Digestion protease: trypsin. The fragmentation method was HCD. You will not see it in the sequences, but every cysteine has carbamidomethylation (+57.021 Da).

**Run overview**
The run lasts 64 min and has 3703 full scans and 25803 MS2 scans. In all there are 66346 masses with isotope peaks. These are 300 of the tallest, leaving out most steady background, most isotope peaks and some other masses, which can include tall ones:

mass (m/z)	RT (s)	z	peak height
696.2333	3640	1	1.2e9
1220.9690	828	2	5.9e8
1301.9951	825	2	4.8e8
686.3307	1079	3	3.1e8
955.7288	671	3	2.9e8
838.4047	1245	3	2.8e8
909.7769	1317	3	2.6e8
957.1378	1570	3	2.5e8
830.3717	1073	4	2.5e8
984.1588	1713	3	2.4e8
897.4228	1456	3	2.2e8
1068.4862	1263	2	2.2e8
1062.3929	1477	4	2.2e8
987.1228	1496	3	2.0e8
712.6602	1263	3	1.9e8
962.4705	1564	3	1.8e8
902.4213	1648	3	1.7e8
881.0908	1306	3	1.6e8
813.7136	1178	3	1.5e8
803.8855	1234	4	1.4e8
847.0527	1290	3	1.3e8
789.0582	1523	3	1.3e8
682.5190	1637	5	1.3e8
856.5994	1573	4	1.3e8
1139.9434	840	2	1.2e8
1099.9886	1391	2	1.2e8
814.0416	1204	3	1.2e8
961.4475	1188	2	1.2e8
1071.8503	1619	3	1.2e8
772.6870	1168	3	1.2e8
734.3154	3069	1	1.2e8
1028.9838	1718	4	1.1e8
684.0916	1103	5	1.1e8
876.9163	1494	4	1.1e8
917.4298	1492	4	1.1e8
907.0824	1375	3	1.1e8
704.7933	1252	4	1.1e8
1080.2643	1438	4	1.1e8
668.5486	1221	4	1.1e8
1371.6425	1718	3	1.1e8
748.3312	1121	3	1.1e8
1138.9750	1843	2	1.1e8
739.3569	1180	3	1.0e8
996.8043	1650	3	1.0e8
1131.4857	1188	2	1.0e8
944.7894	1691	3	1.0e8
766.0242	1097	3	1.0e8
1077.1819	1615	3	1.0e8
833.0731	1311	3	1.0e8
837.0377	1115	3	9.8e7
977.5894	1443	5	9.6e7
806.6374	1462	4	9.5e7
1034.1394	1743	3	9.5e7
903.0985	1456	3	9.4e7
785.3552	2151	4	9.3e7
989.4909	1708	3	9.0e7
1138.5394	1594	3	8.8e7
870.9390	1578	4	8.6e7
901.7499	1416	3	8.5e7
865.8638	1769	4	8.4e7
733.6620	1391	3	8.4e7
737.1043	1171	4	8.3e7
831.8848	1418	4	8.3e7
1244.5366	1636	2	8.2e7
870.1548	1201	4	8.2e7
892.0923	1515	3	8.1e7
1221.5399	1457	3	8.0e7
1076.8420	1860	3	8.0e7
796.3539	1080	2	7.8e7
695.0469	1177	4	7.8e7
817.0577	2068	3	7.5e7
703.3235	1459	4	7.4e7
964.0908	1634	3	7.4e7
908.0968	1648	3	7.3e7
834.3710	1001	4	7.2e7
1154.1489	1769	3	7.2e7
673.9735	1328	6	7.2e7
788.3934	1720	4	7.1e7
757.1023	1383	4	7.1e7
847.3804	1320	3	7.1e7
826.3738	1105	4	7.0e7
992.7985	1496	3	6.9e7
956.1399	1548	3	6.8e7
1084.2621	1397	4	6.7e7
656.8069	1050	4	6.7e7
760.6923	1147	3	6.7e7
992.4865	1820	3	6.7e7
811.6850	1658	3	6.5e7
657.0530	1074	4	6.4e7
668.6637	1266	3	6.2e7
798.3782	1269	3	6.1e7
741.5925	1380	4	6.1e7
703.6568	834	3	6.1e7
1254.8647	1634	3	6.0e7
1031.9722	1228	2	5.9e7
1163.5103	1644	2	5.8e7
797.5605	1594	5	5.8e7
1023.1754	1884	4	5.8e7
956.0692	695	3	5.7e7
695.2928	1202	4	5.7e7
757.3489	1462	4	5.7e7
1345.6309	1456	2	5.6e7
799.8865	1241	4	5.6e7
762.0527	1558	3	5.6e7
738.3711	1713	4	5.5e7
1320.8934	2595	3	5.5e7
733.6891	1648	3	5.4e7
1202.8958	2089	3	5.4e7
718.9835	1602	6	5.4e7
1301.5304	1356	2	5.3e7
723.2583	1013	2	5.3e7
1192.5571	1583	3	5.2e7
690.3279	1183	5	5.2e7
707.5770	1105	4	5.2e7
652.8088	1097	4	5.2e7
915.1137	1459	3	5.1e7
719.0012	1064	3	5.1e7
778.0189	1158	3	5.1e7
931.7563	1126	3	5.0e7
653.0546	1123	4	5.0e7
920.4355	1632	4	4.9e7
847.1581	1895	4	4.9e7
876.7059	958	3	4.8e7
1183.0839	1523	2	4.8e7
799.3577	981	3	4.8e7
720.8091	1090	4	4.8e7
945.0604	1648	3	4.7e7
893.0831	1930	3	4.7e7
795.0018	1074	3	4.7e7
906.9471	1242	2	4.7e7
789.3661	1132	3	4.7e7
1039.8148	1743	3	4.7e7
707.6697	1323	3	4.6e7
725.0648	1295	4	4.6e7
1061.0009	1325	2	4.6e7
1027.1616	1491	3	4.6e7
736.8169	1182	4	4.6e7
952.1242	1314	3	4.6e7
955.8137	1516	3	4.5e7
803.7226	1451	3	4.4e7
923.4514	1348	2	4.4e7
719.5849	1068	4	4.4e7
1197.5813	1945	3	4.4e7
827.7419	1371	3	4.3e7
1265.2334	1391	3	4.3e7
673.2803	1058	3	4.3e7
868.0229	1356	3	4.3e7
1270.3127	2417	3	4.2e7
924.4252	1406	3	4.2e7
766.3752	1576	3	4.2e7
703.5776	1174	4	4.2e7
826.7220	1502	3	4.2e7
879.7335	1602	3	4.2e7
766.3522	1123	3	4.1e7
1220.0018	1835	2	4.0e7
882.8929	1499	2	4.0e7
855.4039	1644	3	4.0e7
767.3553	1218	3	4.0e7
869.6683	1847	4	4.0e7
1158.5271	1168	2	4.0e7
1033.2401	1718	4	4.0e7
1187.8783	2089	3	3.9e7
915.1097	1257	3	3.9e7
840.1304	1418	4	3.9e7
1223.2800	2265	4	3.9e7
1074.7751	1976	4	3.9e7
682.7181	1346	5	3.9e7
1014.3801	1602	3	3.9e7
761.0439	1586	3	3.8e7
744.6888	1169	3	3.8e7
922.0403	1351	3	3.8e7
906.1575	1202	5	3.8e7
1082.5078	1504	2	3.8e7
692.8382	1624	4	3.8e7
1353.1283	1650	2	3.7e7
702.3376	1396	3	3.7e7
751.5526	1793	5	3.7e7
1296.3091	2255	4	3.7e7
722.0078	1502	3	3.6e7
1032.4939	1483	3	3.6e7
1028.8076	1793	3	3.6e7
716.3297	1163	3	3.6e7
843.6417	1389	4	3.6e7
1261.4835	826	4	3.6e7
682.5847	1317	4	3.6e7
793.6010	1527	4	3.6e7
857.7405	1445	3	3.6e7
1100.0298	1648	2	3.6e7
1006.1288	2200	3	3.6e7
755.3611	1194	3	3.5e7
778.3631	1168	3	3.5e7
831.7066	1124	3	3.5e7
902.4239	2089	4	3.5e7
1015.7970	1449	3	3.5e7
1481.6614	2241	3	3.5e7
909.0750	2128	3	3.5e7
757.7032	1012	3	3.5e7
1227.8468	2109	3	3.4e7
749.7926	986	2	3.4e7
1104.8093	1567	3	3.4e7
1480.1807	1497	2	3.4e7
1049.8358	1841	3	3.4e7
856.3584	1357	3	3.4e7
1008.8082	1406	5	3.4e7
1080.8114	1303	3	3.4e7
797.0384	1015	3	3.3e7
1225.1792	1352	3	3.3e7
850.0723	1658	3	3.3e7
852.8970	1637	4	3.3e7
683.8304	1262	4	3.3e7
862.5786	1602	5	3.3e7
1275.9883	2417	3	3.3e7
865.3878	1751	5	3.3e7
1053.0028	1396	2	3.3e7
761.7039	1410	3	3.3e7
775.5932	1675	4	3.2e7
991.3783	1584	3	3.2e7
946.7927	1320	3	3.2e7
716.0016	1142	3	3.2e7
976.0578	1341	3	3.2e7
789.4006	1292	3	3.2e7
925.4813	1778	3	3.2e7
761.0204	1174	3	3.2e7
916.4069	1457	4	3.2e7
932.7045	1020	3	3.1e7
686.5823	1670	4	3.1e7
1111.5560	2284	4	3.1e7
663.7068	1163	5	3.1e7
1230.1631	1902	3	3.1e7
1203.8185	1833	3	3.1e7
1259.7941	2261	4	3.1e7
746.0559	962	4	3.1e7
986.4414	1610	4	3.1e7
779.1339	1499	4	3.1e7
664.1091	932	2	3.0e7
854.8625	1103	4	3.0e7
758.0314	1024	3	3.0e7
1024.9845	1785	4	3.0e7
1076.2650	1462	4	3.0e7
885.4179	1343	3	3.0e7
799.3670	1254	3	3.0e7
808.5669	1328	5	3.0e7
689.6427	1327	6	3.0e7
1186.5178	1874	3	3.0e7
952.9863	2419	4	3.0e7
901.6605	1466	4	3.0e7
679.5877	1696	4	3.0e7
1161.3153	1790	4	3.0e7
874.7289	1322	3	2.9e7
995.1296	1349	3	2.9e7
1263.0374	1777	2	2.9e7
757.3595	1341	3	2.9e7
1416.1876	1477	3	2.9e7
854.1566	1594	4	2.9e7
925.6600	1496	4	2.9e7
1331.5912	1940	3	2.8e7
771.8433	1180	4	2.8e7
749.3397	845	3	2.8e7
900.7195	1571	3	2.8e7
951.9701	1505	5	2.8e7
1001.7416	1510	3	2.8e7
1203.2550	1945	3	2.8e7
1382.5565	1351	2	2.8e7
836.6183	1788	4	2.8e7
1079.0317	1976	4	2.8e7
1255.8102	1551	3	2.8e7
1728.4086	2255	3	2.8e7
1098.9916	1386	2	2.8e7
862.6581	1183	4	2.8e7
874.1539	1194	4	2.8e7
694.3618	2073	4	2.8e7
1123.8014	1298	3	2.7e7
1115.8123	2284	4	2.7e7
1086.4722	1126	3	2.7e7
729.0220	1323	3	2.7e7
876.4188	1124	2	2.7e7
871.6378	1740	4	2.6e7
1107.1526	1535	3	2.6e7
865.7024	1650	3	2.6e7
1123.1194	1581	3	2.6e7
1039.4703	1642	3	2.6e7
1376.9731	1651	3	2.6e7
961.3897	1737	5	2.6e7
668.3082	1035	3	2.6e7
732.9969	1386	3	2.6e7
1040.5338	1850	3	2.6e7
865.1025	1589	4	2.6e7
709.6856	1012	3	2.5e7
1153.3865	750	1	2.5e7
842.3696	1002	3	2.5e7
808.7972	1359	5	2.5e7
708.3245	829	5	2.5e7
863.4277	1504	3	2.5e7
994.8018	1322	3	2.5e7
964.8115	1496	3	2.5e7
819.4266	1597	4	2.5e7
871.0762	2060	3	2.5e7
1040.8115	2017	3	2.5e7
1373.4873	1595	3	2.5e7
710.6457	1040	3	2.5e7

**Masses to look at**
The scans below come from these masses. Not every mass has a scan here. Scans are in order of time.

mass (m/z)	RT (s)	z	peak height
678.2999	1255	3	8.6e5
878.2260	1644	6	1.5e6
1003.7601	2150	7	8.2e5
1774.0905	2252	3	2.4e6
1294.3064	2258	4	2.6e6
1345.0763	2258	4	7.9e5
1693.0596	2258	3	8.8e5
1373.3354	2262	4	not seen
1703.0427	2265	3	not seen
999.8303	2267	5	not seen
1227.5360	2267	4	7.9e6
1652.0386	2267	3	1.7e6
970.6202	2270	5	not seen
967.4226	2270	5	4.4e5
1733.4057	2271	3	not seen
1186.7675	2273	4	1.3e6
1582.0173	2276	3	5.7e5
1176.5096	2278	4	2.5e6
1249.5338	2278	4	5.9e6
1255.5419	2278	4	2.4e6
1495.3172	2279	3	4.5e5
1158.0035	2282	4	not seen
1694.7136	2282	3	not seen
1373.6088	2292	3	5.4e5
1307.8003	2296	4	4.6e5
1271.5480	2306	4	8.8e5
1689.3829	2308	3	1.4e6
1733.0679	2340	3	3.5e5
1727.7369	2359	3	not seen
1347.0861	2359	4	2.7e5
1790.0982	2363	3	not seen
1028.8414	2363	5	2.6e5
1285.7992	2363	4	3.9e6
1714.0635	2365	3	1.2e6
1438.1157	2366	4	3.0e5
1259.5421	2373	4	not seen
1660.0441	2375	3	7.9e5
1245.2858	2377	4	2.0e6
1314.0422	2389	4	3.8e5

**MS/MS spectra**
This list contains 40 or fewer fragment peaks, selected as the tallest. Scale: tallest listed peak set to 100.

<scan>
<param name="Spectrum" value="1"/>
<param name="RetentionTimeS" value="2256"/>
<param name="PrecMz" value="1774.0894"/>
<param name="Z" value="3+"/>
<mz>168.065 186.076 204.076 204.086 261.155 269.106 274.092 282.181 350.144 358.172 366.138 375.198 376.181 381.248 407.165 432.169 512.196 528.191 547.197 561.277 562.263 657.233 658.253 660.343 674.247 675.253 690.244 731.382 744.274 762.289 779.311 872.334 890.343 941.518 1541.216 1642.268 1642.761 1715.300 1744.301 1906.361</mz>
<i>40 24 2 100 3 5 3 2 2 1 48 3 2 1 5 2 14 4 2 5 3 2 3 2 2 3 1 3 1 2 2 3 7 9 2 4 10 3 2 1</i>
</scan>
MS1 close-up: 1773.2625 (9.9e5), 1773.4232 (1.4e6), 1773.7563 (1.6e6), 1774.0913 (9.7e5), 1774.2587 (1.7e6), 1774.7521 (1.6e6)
Ranked matches:
1. MHYDQSQPPYYNVTAMNVPIAVWNGGK, glycosylated (about 2239 Da of glycan, composition uncertain), taking the precursor as the M+1 isotope peak (90%)
Marked peaks: 261.155 = y3 | 375.198 = y4 | 561.277 = y5 | 660.343 = y6 | 731.382 = y7 | 941.518 = y9 | 269.106 = b2 | 432.169 = b3 | 547.197 = b4 | 675.253 = b5 | 762.289 = b6 | 890.343 = b7 | 358.172 = y4-NH3 | 744.274 = b6-H2O | 872.334 = b7-H2O | 168.065 = HexNAc-2H2O oxonium | 186.076 = HexNAc-H2O oxonium | 204.086 = HexNAc oxonium | 366.138 = HexHexNAc oxonium | 512.196 = HexHexNAcFuc oxonium | 528.191 = Hex2HexNAc oxonium | 1642.268 = Y1(2+) | 1715.300 = Y1+Fuc(2+) | 282.181 = int. PIA | 381.248 = int. VPIA | 1642.761 = Y1(2+) iso1

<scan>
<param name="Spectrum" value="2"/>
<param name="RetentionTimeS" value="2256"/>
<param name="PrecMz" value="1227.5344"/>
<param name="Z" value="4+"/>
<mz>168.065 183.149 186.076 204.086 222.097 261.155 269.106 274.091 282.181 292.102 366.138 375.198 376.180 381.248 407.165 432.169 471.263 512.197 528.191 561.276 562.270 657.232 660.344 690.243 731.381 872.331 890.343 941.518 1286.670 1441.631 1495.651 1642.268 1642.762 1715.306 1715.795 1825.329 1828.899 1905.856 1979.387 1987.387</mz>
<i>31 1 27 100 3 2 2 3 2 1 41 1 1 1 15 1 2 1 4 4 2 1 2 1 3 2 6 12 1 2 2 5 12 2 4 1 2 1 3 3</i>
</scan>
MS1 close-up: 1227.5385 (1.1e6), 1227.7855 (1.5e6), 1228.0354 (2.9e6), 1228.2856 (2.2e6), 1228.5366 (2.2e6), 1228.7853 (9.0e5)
Ranked matches:
1. MHYDQSQPPYYNVTAMNVPIAVWNGGK with an N-glycan of about 1826 Da, composition not settled, taking the precursor as the M+1 isotope peak (90%)
Marked peaks: 261.155 = y3 | 375.198 = y4 | 561.276 = y5 | 660.344 = y6 | 731.381 = y7 | 941.518 = y9 | 471.263 = y9(2+) | 269.106 = b2 | 432.169 = b3 | 890.343 = b7 | 872.331 = b7-H2O | 168.065 = HexNAc-2H2O oxonium | 186.076 = HexNAc-H2O oxonium | 204.086 = HexNAc oxonium | 366.138 = HexHexNAc oxonium | 528.191 = Hex2HexNAc oxonium | 1642.268 = Y1(2+) | 1905.856 = Y4(2+) | 282.181 = int. PIA | 381.248 = int. VPIA | 1642.762 = Y1(2+) iso1

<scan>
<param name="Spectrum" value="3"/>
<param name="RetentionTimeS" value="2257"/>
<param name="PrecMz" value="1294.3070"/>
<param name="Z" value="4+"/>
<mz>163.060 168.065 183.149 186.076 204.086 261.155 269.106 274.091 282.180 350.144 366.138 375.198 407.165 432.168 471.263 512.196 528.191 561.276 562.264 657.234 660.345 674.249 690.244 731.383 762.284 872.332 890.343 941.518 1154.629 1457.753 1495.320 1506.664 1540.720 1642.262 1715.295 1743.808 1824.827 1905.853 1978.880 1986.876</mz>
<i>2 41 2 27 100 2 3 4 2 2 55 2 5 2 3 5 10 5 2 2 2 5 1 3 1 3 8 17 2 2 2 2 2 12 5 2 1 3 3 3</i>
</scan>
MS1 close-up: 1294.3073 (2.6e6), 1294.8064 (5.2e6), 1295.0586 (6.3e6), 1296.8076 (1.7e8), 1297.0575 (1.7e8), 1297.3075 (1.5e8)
Ranked matches:
1. MHYDQSQPPYYNVTAMNVPIAVWNGGK, glycosylated (about 2093 Da of glycan, composition uncertain), taking the precursor as the M+1 isotope peak (90%)
Marked peaks: 261.155 = y3 | 375.198 = y4 | 561.276 = y5 | 660.345 = y6 | 731.383 = y7 | 941.518 = y9 | 471.263 = y9(2+) | 1154.629 = y11 | 1457.753 = y14 | 269.106 = b2 | 432.168 = b3 | 762.284 = b6 | 890.343 = b7 | 872.332 = b7-H2O | 168.065 = HexNAc-2H2O oxonium | 186.076 = HexNAc-H2O oxonium | 204.086 = HexNAc oxonium | 366.138 = HexHexNAc oxonium | 512.196 = HexHexNAcFuc oxonium | 528.191 = Hex2HexNAc oxonium | 1540.720 = Y0(2+) | 1642.262 = Y1(2+) | 1715.295 = Y1+Fuc(2+) | 1743.808 = Y2(2+) | 1824.827 = Y3(2+) | 1905.853 = Y4(2+) | 1986.876 = Y5(2+) | 282.180 = int. PIA

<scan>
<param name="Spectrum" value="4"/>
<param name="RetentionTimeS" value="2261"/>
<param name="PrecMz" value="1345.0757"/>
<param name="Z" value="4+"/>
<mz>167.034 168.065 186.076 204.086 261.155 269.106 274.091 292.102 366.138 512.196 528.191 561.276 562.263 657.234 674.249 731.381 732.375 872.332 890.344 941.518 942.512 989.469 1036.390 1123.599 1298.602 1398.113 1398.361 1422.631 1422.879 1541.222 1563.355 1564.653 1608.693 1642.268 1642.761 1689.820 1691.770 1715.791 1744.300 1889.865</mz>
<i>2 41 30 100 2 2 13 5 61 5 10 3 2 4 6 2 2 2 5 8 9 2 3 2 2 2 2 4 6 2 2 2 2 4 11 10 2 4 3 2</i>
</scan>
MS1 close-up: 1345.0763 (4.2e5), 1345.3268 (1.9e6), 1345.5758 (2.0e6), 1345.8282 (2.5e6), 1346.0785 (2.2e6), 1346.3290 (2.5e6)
Ranked matches: unknown

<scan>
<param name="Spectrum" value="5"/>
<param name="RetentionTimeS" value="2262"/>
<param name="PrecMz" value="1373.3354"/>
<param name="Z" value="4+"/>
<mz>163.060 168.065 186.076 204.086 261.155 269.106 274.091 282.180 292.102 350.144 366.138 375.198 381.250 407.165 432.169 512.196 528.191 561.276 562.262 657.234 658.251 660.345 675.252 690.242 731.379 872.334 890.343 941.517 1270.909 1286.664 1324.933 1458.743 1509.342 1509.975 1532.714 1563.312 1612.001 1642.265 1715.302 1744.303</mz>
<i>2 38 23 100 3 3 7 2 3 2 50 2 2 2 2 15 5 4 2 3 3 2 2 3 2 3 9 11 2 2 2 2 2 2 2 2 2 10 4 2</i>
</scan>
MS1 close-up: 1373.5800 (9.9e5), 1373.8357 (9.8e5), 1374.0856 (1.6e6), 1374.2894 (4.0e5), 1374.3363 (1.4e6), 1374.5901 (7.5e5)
Ranked matches:
1. MHYDQSQPPYYNVTAMNVPIAVWNGGK carrying about 2409 Da of N-glycan of unsettled composition, taking the precursor as the M+1 isotope peak (90%)
Marked peaks: 261.155 = y3 | 375.198 = y4 | 561.276 = y5 | 660.345 = y6 | 731.379 = y7 | 941.517 = y9 | 269.106 = b2 | 432.169 = b3 | 675.252 = b5 | 890.343 = b7 | 872.334 = b7-H2O | 168.065 = HexNAc-2H2O oxonium | 186.076 = HexNAc-H2O oxonium | 204.086 = HexNAc oxonium | 274.091 = NeuAc-H2O oxonium | 292.102 = NeuAc oxonium | 366.138 = HexHexNAc oxonium | 512.196 = HexHexNAcFuc oxonium | 528.191 = Hex2HexNAc oxonium | 657.234 = HexHexNAcNeuAc oxonium | 1270.909 = Y4(3+) | 1642.265 = Y1(2+) | 1715.302 = Y1+Fuc(2+) | 282.180 = int. PIA | 381.250 = int. VPIA

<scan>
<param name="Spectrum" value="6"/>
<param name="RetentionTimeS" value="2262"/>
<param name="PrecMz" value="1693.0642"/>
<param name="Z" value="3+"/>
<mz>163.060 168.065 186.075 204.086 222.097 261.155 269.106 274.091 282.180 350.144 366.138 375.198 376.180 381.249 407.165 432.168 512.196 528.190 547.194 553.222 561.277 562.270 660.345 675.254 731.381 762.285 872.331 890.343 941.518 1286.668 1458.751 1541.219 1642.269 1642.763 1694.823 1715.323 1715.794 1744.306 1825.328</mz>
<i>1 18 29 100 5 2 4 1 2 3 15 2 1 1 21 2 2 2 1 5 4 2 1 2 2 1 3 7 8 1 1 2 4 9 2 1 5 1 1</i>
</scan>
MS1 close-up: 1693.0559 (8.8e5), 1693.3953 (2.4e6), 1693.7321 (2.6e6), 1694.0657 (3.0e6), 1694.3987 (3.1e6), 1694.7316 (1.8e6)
Ranked matches: not identified

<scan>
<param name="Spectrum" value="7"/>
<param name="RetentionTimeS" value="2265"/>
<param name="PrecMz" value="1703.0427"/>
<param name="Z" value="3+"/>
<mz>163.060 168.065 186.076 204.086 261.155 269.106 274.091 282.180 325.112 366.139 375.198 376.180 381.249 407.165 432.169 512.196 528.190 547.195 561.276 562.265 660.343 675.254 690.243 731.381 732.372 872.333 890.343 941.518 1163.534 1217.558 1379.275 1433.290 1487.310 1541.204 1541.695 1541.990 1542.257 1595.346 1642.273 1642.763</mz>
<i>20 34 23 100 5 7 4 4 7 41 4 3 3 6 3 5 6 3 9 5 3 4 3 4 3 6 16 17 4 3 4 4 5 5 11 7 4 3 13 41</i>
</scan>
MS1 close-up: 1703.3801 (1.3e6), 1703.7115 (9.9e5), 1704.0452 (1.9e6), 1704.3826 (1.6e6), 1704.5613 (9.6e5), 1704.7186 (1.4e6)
Ranked matches: no confident match

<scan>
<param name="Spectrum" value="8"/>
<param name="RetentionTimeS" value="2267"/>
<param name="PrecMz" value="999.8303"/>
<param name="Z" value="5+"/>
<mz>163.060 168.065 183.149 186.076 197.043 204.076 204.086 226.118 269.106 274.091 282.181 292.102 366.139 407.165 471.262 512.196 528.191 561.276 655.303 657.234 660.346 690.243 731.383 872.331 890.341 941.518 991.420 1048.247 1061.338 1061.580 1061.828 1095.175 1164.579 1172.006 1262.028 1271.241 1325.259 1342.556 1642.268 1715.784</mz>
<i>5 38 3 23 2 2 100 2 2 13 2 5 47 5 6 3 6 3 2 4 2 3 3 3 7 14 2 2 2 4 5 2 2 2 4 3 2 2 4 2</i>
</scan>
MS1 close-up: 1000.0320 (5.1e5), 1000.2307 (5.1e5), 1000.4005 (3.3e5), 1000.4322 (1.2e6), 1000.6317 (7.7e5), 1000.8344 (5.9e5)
Ranked matches: unknown

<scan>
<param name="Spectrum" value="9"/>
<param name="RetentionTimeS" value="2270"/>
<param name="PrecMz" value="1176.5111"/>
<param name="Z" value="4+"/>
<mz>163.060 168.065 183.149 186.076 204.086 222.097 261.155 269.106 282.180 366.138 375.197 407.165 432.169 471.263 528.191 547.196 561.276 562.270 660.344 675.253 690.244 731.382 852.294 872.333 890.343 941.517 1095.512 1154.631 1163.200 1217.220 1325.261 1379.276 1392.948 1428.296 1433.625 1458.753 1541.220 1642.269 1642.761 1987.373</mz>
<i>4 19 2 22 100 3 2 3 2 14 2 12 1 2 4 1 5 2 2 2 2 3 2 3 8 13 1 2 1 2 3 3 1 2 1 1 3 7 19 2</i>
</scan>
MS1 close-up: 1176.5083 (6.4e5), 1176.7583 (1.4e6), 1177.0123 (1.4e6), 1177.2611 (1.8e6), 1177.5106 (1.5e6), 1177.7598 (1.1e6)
Ranked matches: unassigned

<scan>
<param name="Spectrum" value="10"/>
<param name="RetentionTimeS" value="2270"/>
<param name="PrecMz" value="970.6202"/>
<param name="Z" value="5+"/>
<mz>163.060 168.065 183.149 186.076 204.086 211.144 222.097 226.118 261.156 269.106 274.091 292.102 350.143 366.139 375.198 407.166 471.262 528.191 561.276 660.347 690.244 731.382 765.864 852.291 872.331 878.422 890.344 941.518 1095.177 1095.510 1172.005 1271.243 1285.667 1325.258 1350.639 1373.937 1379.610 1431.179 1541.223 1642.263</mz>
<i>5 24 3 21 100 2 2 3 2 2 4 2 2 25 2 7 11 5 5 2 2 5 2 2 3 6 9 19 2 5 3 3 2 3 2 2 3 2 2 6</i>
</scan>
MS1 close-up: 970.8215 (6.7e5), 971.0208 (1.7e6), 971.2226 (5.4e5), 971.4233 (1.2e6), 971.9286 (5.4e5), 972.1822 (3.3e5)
Ranked matches: none found

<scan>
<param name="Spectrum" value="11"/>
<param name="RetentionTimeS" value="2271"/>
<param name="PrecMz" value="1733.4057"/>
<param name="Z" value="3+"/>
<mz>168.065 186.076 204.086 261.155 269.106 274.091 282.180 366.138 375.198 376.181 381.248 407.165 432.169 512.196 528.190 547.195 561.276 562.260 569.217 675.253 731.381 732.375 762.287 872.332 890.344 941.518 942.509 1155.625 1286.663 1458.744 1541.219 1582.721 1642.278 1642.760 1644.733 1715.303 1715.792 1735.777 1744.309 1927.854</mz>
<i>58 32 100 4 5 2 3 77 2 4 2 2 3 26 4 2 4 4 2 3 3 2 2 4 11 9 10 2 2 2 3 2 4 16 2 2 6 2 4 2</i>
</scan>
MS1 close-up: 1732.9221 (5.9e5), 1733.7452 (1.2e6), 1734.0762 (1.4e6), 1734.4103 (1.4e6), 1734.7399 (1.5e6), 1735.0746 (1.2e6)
Ranked matches: no confident match

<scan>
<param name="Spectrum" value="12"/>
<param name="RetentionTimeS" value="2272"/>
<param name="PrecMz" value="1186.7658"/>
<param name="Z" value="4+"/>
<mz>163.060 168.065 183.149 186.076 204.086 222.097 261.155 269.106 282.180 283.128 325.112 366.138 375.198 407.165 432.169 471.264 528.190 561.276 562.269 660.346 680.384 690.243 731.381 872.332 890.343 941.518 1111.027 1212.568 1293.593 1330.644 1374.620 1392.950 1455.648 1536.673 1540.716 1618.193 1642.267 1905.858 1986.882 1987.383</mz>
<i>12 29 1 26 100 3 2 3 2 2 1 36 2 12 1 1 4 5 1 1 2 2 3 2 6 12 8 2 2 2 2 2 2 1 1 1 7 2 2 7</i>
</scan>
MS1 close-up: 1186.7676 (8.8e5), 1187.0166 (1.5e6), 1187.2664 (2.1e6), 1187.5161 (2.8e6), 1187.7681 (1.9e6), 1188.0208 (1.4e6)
Ranked matches:
1. MHYDQSQPPYYN(+1663.61)VTAMNVPIAVWNGGK (90%)
Marked peaks: 261.155 = y3 | 375.198 = y4 | 561.276 = y5 | 660.346 = y6 | 731.381 = y7 | 941.518 = y9 | 471.264 = y9(2+) | 269.106 = b2 | 432.169 = b3 | 890.343 = b7 | 872.332 = b7-H2O | 168.065 = HexNAc-2H2O oxonium | 186.076 = HexNAc-H2O oxonium | 204.086 = HexNAc oxonium | 366.138 = HexHexNAc oxonium | 528.190 = Hex2HexNAc oxonium | 1540.716 = Y0(2+) | 1642.267 = Y1(2+) | 1905.858 = Y4(2+) | 1986.882 = Y5(2+) | 282.180 = int. PIA | 1987.383 = Y5(2+) iso1

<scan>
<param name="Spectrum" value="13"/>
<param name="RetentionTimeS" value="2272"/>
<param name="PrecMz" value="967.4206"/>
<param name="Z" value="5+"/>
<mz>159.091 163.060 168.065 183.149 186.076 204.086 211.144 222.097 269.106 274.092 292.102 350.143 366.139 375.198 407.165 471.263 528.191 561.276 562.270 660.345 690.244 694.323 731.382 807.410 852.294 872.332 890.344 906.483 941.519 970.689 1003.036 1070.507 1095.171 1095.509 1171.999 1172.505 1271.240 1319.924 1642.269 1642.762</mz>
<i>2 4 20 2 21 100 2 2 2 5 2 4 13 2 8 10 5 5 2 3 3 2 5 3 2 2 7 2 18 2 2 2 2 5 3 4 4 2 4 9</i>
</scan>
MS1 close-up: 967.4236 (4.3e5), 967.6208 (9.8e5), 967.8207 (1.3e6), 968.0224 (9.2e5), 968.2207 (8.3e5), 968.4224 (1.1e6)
Ranked matches: unknown

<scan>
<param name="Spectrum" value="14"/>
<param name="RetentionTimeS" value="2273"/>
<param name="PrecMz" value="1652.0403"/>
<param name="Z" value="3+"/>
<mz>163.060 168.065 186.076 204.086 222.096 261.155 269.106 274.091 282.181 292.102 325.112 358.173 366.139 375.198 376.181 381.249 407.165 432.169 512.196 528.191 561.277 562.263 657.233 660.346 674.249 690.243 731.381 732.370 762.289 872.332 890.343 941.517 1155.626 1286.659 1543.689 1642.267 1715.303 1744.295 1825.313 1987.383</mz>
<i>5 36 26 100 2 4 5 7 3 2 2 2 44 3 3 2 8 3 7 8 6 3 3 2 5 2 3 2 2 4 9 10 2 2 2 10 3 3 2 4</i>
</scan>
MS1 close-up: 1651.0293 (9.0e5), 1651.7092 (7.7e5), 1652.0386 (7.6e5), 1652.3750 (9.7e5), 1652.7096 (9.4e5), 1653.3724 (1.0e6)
Ranked matches:
1. MHYDQSQPPYYNVTAMNVPIAVWNGGK, glycosylated (about 1874 Da of glycan, composition uncertain) (90%)
Marked peaks: 261.155 = y3 | 375.198 = y4 | 561.277 = y5 | 660.346 = y6 | 731.381 = y7 | 941.517 = y9 | 269.106 = b2 | 432.169 = b3 | 762.289 = b6 | 890.343 = b7 | 358.173 = y4-NH3 | 872.332 = b7-H2O | 168.065 = HexNAc-2H2O oxonium | 186.076 = HexNAc-H2O oxonium | 204.086 = HexNAc oxonium | 366.139 = HexHexNAc oxonium | 512.196 = HexHexNAcFuc oxonium | 528.191 = Hex2HexNAc oxonium | 1642.267 = Y1(2+) | 1715.303 = Y1+Fuc(2+) | 282.181 = int. PIA | 381.249 = int. VPIA

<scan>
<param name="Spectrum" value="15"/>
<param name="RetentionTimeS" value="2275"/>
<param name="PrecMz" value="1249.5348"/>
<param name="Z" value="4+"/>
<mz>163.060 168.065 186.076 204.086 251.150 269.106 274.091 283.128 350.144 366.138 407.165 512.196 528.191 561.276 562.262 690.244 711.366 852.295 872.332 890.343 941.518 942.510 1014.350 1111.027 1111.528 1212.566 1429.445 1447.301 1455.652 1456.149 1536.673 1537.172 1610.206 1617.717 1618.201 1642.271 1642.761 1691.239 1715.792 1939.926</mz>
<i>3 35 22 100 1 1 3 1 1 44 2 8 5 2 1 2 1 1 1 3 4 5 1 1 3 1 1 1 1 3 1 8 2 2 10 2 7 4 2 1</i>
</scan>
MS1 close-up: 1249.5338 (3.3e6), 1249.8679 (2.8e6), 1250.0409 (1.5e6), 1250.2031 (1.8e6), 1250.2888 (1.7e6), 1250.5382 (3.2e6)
Ranked matches: none found

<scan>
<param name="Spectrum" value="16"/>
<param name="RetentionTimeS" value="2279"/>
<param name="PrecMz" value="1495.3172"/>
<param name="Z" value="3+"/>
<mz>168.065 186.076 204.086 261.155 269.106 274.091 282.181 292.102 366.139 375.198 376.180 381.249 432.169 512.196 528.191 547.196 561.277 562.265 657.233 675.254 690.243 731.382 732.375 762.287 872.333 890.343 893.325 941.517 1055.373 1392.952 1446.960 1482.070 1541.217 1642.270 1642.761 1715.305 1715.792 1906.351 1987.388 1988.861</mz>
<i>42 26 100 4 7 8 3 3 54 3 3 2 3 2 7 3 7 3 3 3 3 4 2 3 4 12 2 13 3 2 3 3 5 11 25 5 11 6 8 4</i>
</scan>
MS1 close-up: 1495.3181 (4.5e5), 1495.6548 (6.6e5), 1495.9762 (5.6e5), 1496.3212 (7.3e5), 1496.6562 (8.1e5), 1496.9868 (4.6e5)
Ranked matches: unidentified

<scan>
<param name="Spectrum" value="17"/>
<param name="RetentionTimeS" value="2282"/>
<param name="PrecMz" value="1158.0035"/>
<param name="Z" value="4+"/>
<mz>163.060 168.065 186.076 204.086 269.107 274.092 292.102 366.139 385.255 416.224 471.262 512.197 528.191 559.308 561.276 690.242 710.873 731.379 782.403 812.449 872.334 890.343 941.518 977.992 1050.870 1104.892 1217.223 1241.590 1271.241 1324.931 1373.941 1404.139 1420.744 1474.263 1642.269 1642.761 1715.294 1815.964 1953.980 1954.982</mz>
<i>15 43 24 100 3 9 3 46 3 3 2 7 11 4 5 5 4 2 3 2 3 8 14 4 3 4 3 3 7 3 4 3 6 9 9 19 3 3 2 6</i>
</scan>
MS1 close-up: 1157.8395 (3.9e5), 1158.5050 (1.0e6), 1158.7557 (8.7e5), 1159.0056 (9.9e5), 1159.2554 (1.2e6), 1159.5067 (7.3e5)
Ranked matches: no confident match

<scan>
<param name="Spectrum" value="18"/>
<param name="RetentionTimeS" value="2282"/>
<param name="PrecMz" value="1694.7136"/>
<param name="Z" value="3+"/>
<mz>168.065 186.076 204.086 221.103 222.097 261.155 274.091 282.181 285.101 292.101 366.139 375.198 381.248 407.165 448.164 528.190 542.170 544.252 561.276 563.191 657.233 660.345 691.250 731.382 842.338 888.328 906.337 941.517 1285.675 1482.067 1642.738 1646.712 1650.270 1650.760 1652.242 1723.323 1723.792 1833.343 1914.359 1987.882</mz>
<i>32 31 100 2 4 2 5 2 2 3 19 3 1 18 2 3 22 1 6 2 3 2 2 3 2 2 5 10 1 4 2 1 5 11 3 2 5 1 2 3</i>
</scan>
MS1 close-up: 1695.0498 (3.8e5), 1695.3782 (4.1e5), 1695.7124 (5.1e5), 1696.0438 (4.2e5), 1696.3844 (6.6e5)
Ranked matches: unknown

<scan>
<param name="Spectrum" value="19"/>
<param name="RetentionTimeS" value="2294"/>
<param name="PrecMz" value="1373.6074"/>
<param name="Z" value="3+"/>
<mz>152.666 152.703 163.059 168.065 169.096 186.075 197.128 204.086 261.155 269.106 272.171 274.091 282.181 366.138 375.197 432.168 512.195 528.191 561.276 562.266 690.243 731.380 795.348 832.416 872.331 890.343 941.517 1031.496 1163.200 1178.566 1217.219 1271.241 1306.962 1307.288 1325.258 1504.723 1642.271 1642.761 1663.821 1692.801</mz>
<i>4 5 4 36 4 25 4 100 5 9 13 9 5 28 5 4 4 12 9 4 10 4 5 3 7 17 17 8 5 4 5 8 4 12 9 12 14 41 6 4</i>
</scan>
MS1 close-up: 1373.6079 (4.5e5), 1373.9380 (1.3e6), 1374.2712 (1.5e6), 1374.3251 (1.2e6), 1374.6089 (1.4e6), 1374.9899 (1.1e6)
Ranked matches: unidentified

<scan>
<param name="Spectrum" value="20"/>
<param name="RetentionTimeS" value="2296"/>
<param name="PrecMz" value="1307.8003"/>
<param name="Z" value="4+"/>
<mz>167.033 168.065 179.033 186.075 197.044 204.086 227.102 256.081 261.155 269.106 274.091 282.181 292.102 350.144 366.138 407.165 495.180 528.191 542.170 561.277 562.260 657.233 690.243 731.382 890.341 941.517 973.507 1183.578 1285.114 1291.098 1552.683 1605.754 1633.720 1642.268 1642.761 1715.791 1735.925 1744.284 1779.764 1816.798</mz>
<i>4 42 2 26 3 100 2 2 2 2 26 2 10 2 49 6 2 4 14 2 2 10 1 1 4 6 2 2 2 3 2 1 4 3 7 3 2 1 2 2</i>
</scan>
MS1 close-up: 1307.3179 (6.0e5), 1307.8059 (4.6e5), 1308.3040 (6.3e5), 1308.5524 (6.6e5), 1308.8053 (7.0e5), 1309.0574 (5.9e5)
Ranked matches: no reliable match

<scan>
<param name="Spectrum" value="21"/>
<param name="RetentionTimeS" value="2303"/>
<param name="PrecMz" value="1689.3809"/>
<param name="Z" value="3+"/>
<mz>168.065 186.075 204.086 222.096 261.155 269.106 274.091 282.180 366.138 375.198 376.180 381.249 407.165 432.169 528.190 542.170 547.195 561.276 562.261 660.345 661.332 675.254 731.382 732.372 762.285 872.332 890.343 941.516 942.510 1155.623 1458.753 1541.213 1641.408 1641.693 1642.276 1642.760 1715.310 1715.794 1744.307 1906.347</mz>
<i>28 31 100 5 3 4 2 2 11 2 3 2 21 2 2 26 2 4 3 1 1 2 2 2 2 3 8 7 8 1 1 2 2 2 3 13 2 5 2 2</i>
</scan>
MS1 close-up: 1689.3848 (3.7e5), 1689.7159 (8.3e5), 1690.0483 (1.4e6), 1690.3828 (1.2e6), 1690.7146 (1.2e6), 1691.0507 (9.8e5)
Ranked matches: no confident match

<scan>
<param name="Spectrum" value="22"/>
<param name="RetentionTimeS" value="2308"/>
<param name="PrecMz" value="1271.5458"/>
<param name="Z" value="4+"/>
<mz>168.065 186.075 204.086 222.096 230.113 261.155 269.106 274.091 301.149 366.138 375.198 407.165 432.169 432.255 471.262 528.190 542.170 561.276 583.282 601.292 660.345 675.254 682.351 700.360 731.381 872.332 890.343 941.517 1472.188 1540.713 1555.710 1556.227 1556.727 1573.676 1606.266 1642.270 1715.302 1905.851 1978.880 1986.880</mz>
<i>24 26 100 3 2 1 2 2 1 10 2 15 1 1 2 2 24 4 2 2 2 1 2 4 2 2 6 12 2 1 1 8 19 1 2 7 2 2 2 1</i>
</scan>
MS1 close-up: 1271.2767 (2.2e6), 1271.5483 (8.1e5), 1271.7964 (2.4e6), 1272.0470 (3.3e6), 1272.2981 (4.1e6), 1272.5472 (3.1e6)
Ranked matches:
1. MHYDQSQPPYYNVTAMNVPIAVWNGGK, glycosylated (about 2003 Da of glycan, composition uncertain) (90%)
Marked peaks: 261.155 = y3 | 375.198 = y4 | 561.276 = y5 | 660.345 = y6 | 731.381 = y7 | 941.517 = y9 | 471.262 = y9(2+) | 269.106 = b2 | 432.169 = b3 | 675.254 = b5 | 890.343 = b7 | 872.332 = b7-H2O | 168.065 = HexNAc-2H2O oxonium | 186.075 = HexNAc-H2O oxonium | 204.086 = HexNAc oxonium | 274.091 = NeuAc-H2O oxonium | 366.138 = HexHexNAc oxonium | 528.190 = Hex2HexNAc oxonium | 1540.713 = Y0(2+) | 1642.270 = Y1(2+) | 1905.851 = Y4(2+) | 1986.880 = Y5(2+)

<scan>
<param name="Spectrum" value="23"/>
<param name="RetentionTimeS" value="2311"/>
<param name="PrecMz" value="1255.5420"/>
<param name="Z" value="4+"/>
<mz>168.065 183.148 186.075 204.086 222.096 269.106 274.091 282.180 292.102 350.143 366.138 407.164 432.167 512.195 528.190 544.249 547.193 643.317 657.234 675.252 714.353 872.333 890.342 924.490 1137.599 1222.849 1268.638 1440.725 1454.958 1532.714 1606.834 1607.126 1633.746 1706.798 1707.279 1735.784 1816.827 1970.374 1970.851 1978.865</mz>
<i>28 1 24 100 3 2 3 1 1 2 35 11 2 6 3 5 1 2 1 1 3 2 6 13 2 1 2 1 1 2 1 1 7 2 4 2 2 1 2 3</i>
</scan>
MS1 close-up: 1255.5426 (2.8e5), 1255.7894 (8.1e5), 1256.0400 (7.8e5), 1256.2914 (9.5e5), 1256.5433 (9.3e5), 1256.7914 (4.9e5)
Ranked matches: unknown

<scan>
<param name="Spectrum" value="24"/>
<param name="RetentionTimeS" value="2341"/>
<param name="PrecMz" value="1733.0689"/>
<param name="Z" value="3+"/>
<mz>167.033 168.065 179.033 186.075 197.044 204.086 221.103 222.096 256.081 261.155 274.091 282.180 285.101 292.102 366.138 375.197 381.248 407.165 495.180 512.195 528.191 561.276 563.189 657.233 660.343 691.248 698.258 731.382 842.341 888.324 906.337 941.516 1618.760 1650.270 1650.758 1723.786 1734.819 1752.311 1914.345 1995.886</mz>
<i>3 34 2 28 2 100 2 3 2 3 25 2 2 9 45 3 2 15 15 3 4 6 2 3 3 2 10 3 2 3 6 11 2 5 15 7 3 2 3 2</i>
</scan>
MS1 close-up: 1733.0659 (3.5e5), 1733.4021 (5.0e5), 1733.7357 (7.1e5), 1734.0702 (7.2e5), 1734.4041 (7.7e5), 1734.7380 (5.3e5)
Ranked matches: none found

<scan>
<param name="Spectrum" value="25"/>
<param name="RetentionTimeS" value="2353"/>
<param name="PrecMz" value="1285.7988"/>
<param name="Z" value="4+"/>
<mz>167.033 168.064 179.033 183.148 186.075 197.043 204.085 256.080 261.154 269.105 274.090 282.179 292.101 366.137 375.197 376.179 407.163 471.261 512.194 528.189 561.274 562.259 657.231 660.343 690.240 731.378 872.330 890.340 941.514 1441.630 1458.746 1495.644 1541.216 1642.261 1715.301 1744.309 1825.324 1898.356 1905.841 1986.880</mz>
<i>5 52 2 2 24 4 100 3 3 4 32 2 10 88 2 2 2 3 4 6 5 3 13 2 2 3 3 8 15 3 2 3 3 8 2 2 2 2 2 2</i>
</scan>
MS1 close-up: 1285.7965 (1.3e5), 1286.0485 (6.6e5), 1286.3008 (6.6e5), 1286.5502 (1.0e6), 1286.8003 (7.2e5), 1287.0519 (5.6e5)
Ranked matches:
1. MHYDQSQPPYYN(+2059.73)VTAMNVPIAVWNGGK (90%)
Marked peaks: 261.154 = y3 | 375.197 = y4 | 561.274 = y5 | 660.343 = y6 | 731.378 = y7 | 941.514 = y9 | 471.261 = y9(2+) | 269.105 = b2 | 890.340 = b7 | 872.330 = b7-H2O | 168.064 = HexNAc-2H2O oxonium | 186.075 = HexNAc-H2O oxonium | 204.085 = HexNAc oxonium | 274.090 = NeuAc-H2O oxonium | 292.101 = NeuAc oxonium | 366.137 = HexHexNAc oxonium | 512.194 = HexHexNAcFuc oxonium | 528.189 = Hex2HexNAc oxonium | 657.231 = HexHexNAcNeuAc oxonium | 1642.261 = Y1(2+) | 1905.841 = Y4(2+) | 1986.880 = Y5(2+) | 282.179 = int. PIA

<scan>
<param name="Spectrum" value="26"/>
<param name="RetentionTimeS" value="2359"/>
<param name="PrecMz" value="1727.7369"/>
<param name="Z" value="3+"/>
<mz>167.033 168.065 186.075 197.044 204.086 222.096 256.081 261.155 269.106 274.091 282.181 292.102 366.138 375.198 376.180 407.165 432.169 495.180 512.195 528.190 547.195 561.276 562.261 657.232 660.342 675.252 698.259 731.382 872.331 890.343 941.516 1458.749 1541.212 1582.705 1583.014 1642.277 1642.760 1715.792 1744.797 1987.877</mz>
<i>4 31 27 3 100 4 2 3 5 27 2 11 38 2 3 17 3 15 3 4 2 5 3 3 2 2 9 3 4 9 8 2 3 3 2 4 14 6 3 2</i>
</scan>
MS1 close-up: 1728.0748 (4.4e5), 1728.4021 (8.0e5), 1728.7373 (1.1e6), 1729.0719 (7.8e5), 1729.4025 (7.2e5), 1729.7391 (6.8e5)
Ranked matches: no reliable match

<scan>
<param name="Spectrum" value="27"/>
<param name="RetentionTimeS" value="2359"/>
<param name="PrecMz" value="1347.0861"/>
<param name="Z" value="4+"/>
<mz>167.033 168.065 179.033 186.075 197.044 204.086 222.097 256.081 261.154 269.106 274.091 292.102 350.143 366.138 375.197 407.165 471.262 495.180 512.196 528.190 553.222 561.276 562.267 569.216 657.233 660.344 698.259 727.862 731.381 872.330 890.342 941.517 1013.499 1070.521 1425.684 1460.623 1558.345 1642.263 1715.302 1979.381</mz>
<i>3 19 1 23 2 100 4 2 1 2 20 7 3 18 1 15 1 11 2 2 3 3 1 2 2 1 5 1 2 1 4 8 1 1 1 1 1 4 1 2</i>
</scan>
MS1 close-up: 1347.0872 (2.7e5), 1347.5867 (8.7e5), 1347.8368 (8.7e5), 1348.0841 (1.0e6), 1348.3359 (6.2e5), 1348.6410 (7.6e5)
Ranked matches: no confident match

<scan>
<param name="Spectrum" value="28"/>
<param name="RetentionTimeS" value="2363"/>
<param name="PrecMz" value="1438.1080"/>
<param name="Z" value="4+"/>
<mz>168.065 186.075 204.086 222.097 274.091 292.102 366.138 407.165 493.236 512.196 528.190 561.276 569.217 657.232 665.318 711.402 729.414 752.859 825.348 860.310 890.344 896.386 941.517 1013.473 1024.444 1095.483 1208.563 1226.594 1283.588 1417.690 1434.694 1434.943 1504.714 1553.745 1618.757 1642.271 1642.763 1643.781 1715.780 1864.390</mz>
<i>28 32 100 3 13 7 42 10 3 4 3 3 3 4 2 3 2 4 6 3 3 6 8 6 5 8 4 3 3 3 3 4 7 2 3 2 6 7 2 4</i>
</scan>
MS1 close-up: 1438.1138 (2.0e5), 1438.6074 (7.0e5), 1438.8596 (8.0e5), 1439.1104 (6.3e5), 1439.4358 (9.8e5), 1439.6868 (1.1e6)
Ranked matches: no confident match

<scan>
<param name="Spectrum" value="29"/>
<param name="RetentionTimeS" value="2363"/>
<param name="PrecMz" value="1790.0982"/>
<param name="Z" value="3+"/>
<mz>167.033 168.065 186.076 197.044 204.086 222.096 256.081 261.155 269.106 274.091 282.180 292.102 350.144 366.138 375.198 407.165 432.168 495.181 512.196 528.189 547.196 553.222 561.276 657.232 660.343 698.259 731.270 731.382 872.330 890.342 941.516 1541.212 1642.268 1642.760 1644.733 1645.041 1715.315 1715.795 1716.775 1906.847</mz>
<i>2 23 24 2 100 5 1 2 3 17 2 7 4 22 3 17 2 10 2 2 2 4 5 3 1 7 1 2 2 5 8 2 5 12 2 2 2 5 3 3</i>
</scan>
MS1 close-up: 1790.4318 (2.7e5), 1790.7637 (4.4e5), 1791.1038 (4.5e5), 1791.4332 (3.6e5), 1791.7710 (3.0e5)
Ranked matches: no reliable match

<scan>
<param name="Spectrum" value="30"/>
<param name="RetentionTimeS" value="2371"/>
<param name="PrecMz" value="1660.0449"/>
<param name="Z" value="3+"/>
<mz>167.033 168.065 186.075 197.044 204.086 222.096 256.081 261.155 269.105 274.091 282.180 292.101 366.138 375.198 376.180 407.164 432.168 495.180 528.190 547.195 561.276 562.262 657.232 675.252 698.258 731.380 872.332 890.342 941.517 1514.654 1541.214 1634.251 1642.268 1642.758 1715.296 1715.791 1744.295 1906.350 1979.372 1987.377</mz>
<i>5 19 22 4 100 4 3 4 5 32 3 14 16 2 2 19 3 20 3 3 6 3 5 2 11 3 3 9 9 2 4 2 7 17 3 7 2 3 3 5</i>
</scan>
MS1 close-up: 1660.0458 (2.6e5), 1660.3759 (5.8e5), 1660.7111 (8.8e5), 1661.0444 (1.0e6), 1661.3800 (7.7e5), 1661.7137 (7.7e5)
Ranked matches:
1. MHYDQSQPPYYN(+1897.68)VTAMNVPIAVWNGGK (90%)
Marked peaks: 261.155 = y3 | 375.198 = y4 | 561.276 = y5 | 731.380 = y7 | 941.517 = y9 | 269.105 = b2 | 432.168 = b3 | 547.195 = b4 | 675.252 = b5 | 890.342 = b7 | 872.332 = b7-H2O | 168.065 = HexNAc-2H2O oxonium | 186.075 = HexNAc-H2O oxonium | 204.086 = HexNAc oxonium | 274.091 = NeuAc-H2O oxonium | 292.101 = NeuAc oxonium | 366.138 = HexHexNAc oxonium | 528.190 = Hex2HexNAc oxonium | 657.232 = HexHexNAcNeuAc oxonium | 1642.268 = Y1(2+) | 1715.296 = Y1+Fuc(2+) | 282.180 = int. PIA | 1642.758 = Y1(2+) iso1 | 1715.791 = Y1+Fuc(2+) iso1

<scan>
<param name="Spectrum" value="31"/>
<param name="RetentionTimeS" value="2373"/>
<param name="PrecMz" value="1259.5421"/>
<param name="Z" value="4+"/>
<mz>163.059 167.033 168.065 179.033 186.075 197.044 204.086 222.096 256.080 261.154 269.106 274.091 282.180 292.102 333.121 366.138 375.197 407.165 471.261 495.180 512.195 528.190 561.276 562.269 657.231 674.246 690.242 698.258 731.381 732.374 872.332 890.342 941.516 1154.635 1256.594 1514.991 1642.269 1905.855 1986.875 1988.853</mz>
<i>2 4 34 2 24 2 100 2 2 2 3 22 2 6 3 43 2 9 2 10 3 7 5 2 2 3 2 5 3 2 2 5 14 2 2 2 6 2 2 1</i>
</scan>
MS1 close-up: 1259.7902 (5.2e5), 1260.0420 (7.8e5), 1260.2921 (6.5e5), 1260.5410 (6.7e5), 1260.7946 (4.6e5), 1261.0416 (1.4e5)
Ranked matches:
1. MHYDQSQPPYYNVTAMNVPIAVWNGGK with an N-glycan of about 1955 Da, composition not settled (90%)
Marked peaks: 261.154 = y3 | 375.197 = y4 | 561.276 = y5 | 731.381 = y7 | 941.516 = y9 | 471.261 = y9(2+) | 1154.635 = y11 | 269.106 = b2 | 890.342 = b7 | 872.332 = b7-H2O | 168.065 = HexNAc-2H2O oxonium | 186.075 = HexNAc-H2O oxonium | 204.086 = HexNAc oxonium | 274.091 = NeuAc-H2O oxonium | 292.102 = NeuAc oxonium | 366.138 = HexHexNAc oxonium | 528.190 = Hex2HexNAc oxonium | 657.231 = HexHexNAcNeuAc oxonium | 1642.269 = Y1(2+) | 1905.855 = Y4(2+) | 1986.875 = Y5(2+) | 282.180 = int. PIA

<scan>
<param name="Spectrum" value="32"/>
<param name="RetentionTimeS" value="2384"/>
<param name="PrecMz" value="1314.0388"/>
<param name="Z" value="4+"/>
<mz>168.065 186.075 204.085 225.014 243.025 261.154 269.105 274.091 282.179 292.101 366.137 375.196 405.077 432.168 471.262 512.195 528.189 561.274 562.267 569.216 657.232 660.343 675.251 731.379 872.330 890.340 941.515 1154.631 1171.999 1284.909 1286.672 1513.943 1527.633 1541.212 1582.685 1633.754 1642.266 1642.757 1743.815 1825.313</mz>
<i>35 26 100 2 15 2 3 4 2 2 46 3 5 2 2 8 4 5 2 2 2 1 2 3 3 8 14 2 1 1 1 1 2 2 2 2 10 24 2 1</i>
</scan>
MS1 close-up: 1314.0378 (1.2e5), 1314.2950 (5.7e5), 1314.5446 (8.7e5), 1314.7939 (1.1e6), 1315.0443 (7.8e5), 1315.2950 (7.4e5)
Ranked matches: no peptide assigned

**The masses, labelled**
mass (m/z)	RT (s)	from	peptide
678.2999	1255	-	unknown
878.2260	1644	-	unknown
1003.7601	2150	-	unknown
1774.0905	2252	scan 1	MHYDQSQPPYYNVTAMNVPIAVWNGGK plus an N-glycan near 2239 Da; its composition is open, taking the precursor as the M+1 isotope peak
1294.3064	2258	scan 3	MHYDQSQPPYYNVTAMNVPIAVWNGGK carrying about 2093 Da of N-glycan of unsettled composition, taking the precursor as the M+1 isotope peak
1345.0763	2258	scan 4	unknown
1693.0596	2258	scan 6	unknown
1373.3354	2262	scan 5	MHYDQSQPPYYNVTAMNVPIAVWNGGK with an N-glycan of about 2409 Da, composition not settled, taking the precursor as the M+1 isotope peak
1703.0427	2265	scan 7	unknown
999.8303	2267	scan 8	unknown
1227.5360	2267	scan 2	MHYDQSQPPYYNVTAMNVPIAVWNGGK carrying about 1826 Da of N-glycan of unsettled composition, taking the precursor as the M+1 isotope peak
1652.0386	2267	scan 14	MHYDQSQPPYYNVTAMNVPIAVWNGGK carrying about 1874 Da of N-glycan of unsettled composition
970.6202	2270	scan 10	unknown
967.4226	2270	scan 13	unknown
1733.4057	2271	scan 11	unknown
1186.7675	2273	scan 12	MHYDQSQPPYYN(+1663.61)VTAMNVPIAVWNGGK
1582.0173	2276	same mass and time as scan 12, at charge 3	MHYDQSQPPYYN(+1663.61)VTAMNVPIAVWNGGK
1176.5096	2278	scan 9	unknown
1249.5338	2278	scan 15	unknown
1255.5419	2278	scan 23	unknown
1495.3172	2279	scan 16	unknown
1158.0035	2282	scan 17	unknown
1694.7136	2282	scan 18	unknown
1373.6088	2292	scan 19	unknown
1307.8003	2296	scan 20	unknown
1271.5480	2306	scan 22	MHYDQSQPPYYNVTAMNVPIAVWNGGK plus an N-glycan near 2003 Da; its composition is open
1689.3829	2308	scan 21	unknown
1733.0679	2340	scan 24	unknown
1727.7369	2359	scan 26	unknown
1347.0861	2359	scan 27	unknown
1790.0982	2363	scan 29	unknown
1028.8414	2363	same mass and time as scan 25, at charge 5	MHYDQSQPPYYN(+2059.73)VTAMNVPIAVWNGGK
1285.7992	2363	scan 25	MHYDQSQPPYYN(+2059.73)VTAMNVPIAVWNGGK
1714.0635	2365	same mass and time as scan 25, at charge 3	MHYDQSQPPYYN(+2059.73)VTAMNVPIAVWNGGK
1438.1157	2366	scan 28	unknown
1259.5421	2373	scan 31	MHYDQSQPPYYNVTAMNVPIAVWNGGK, glycosylated (about 1955 Da of glycan, composition uncertain)
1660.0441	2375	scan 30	MHYDQSQPPYYN(+1897.68)VTAMNVPIAVWNGGK
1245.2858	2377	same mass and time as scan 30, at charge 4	MHYDQSQPPYYN(+1897.68)VTAMNVPIAVWNGGK
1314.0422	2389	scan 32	unknown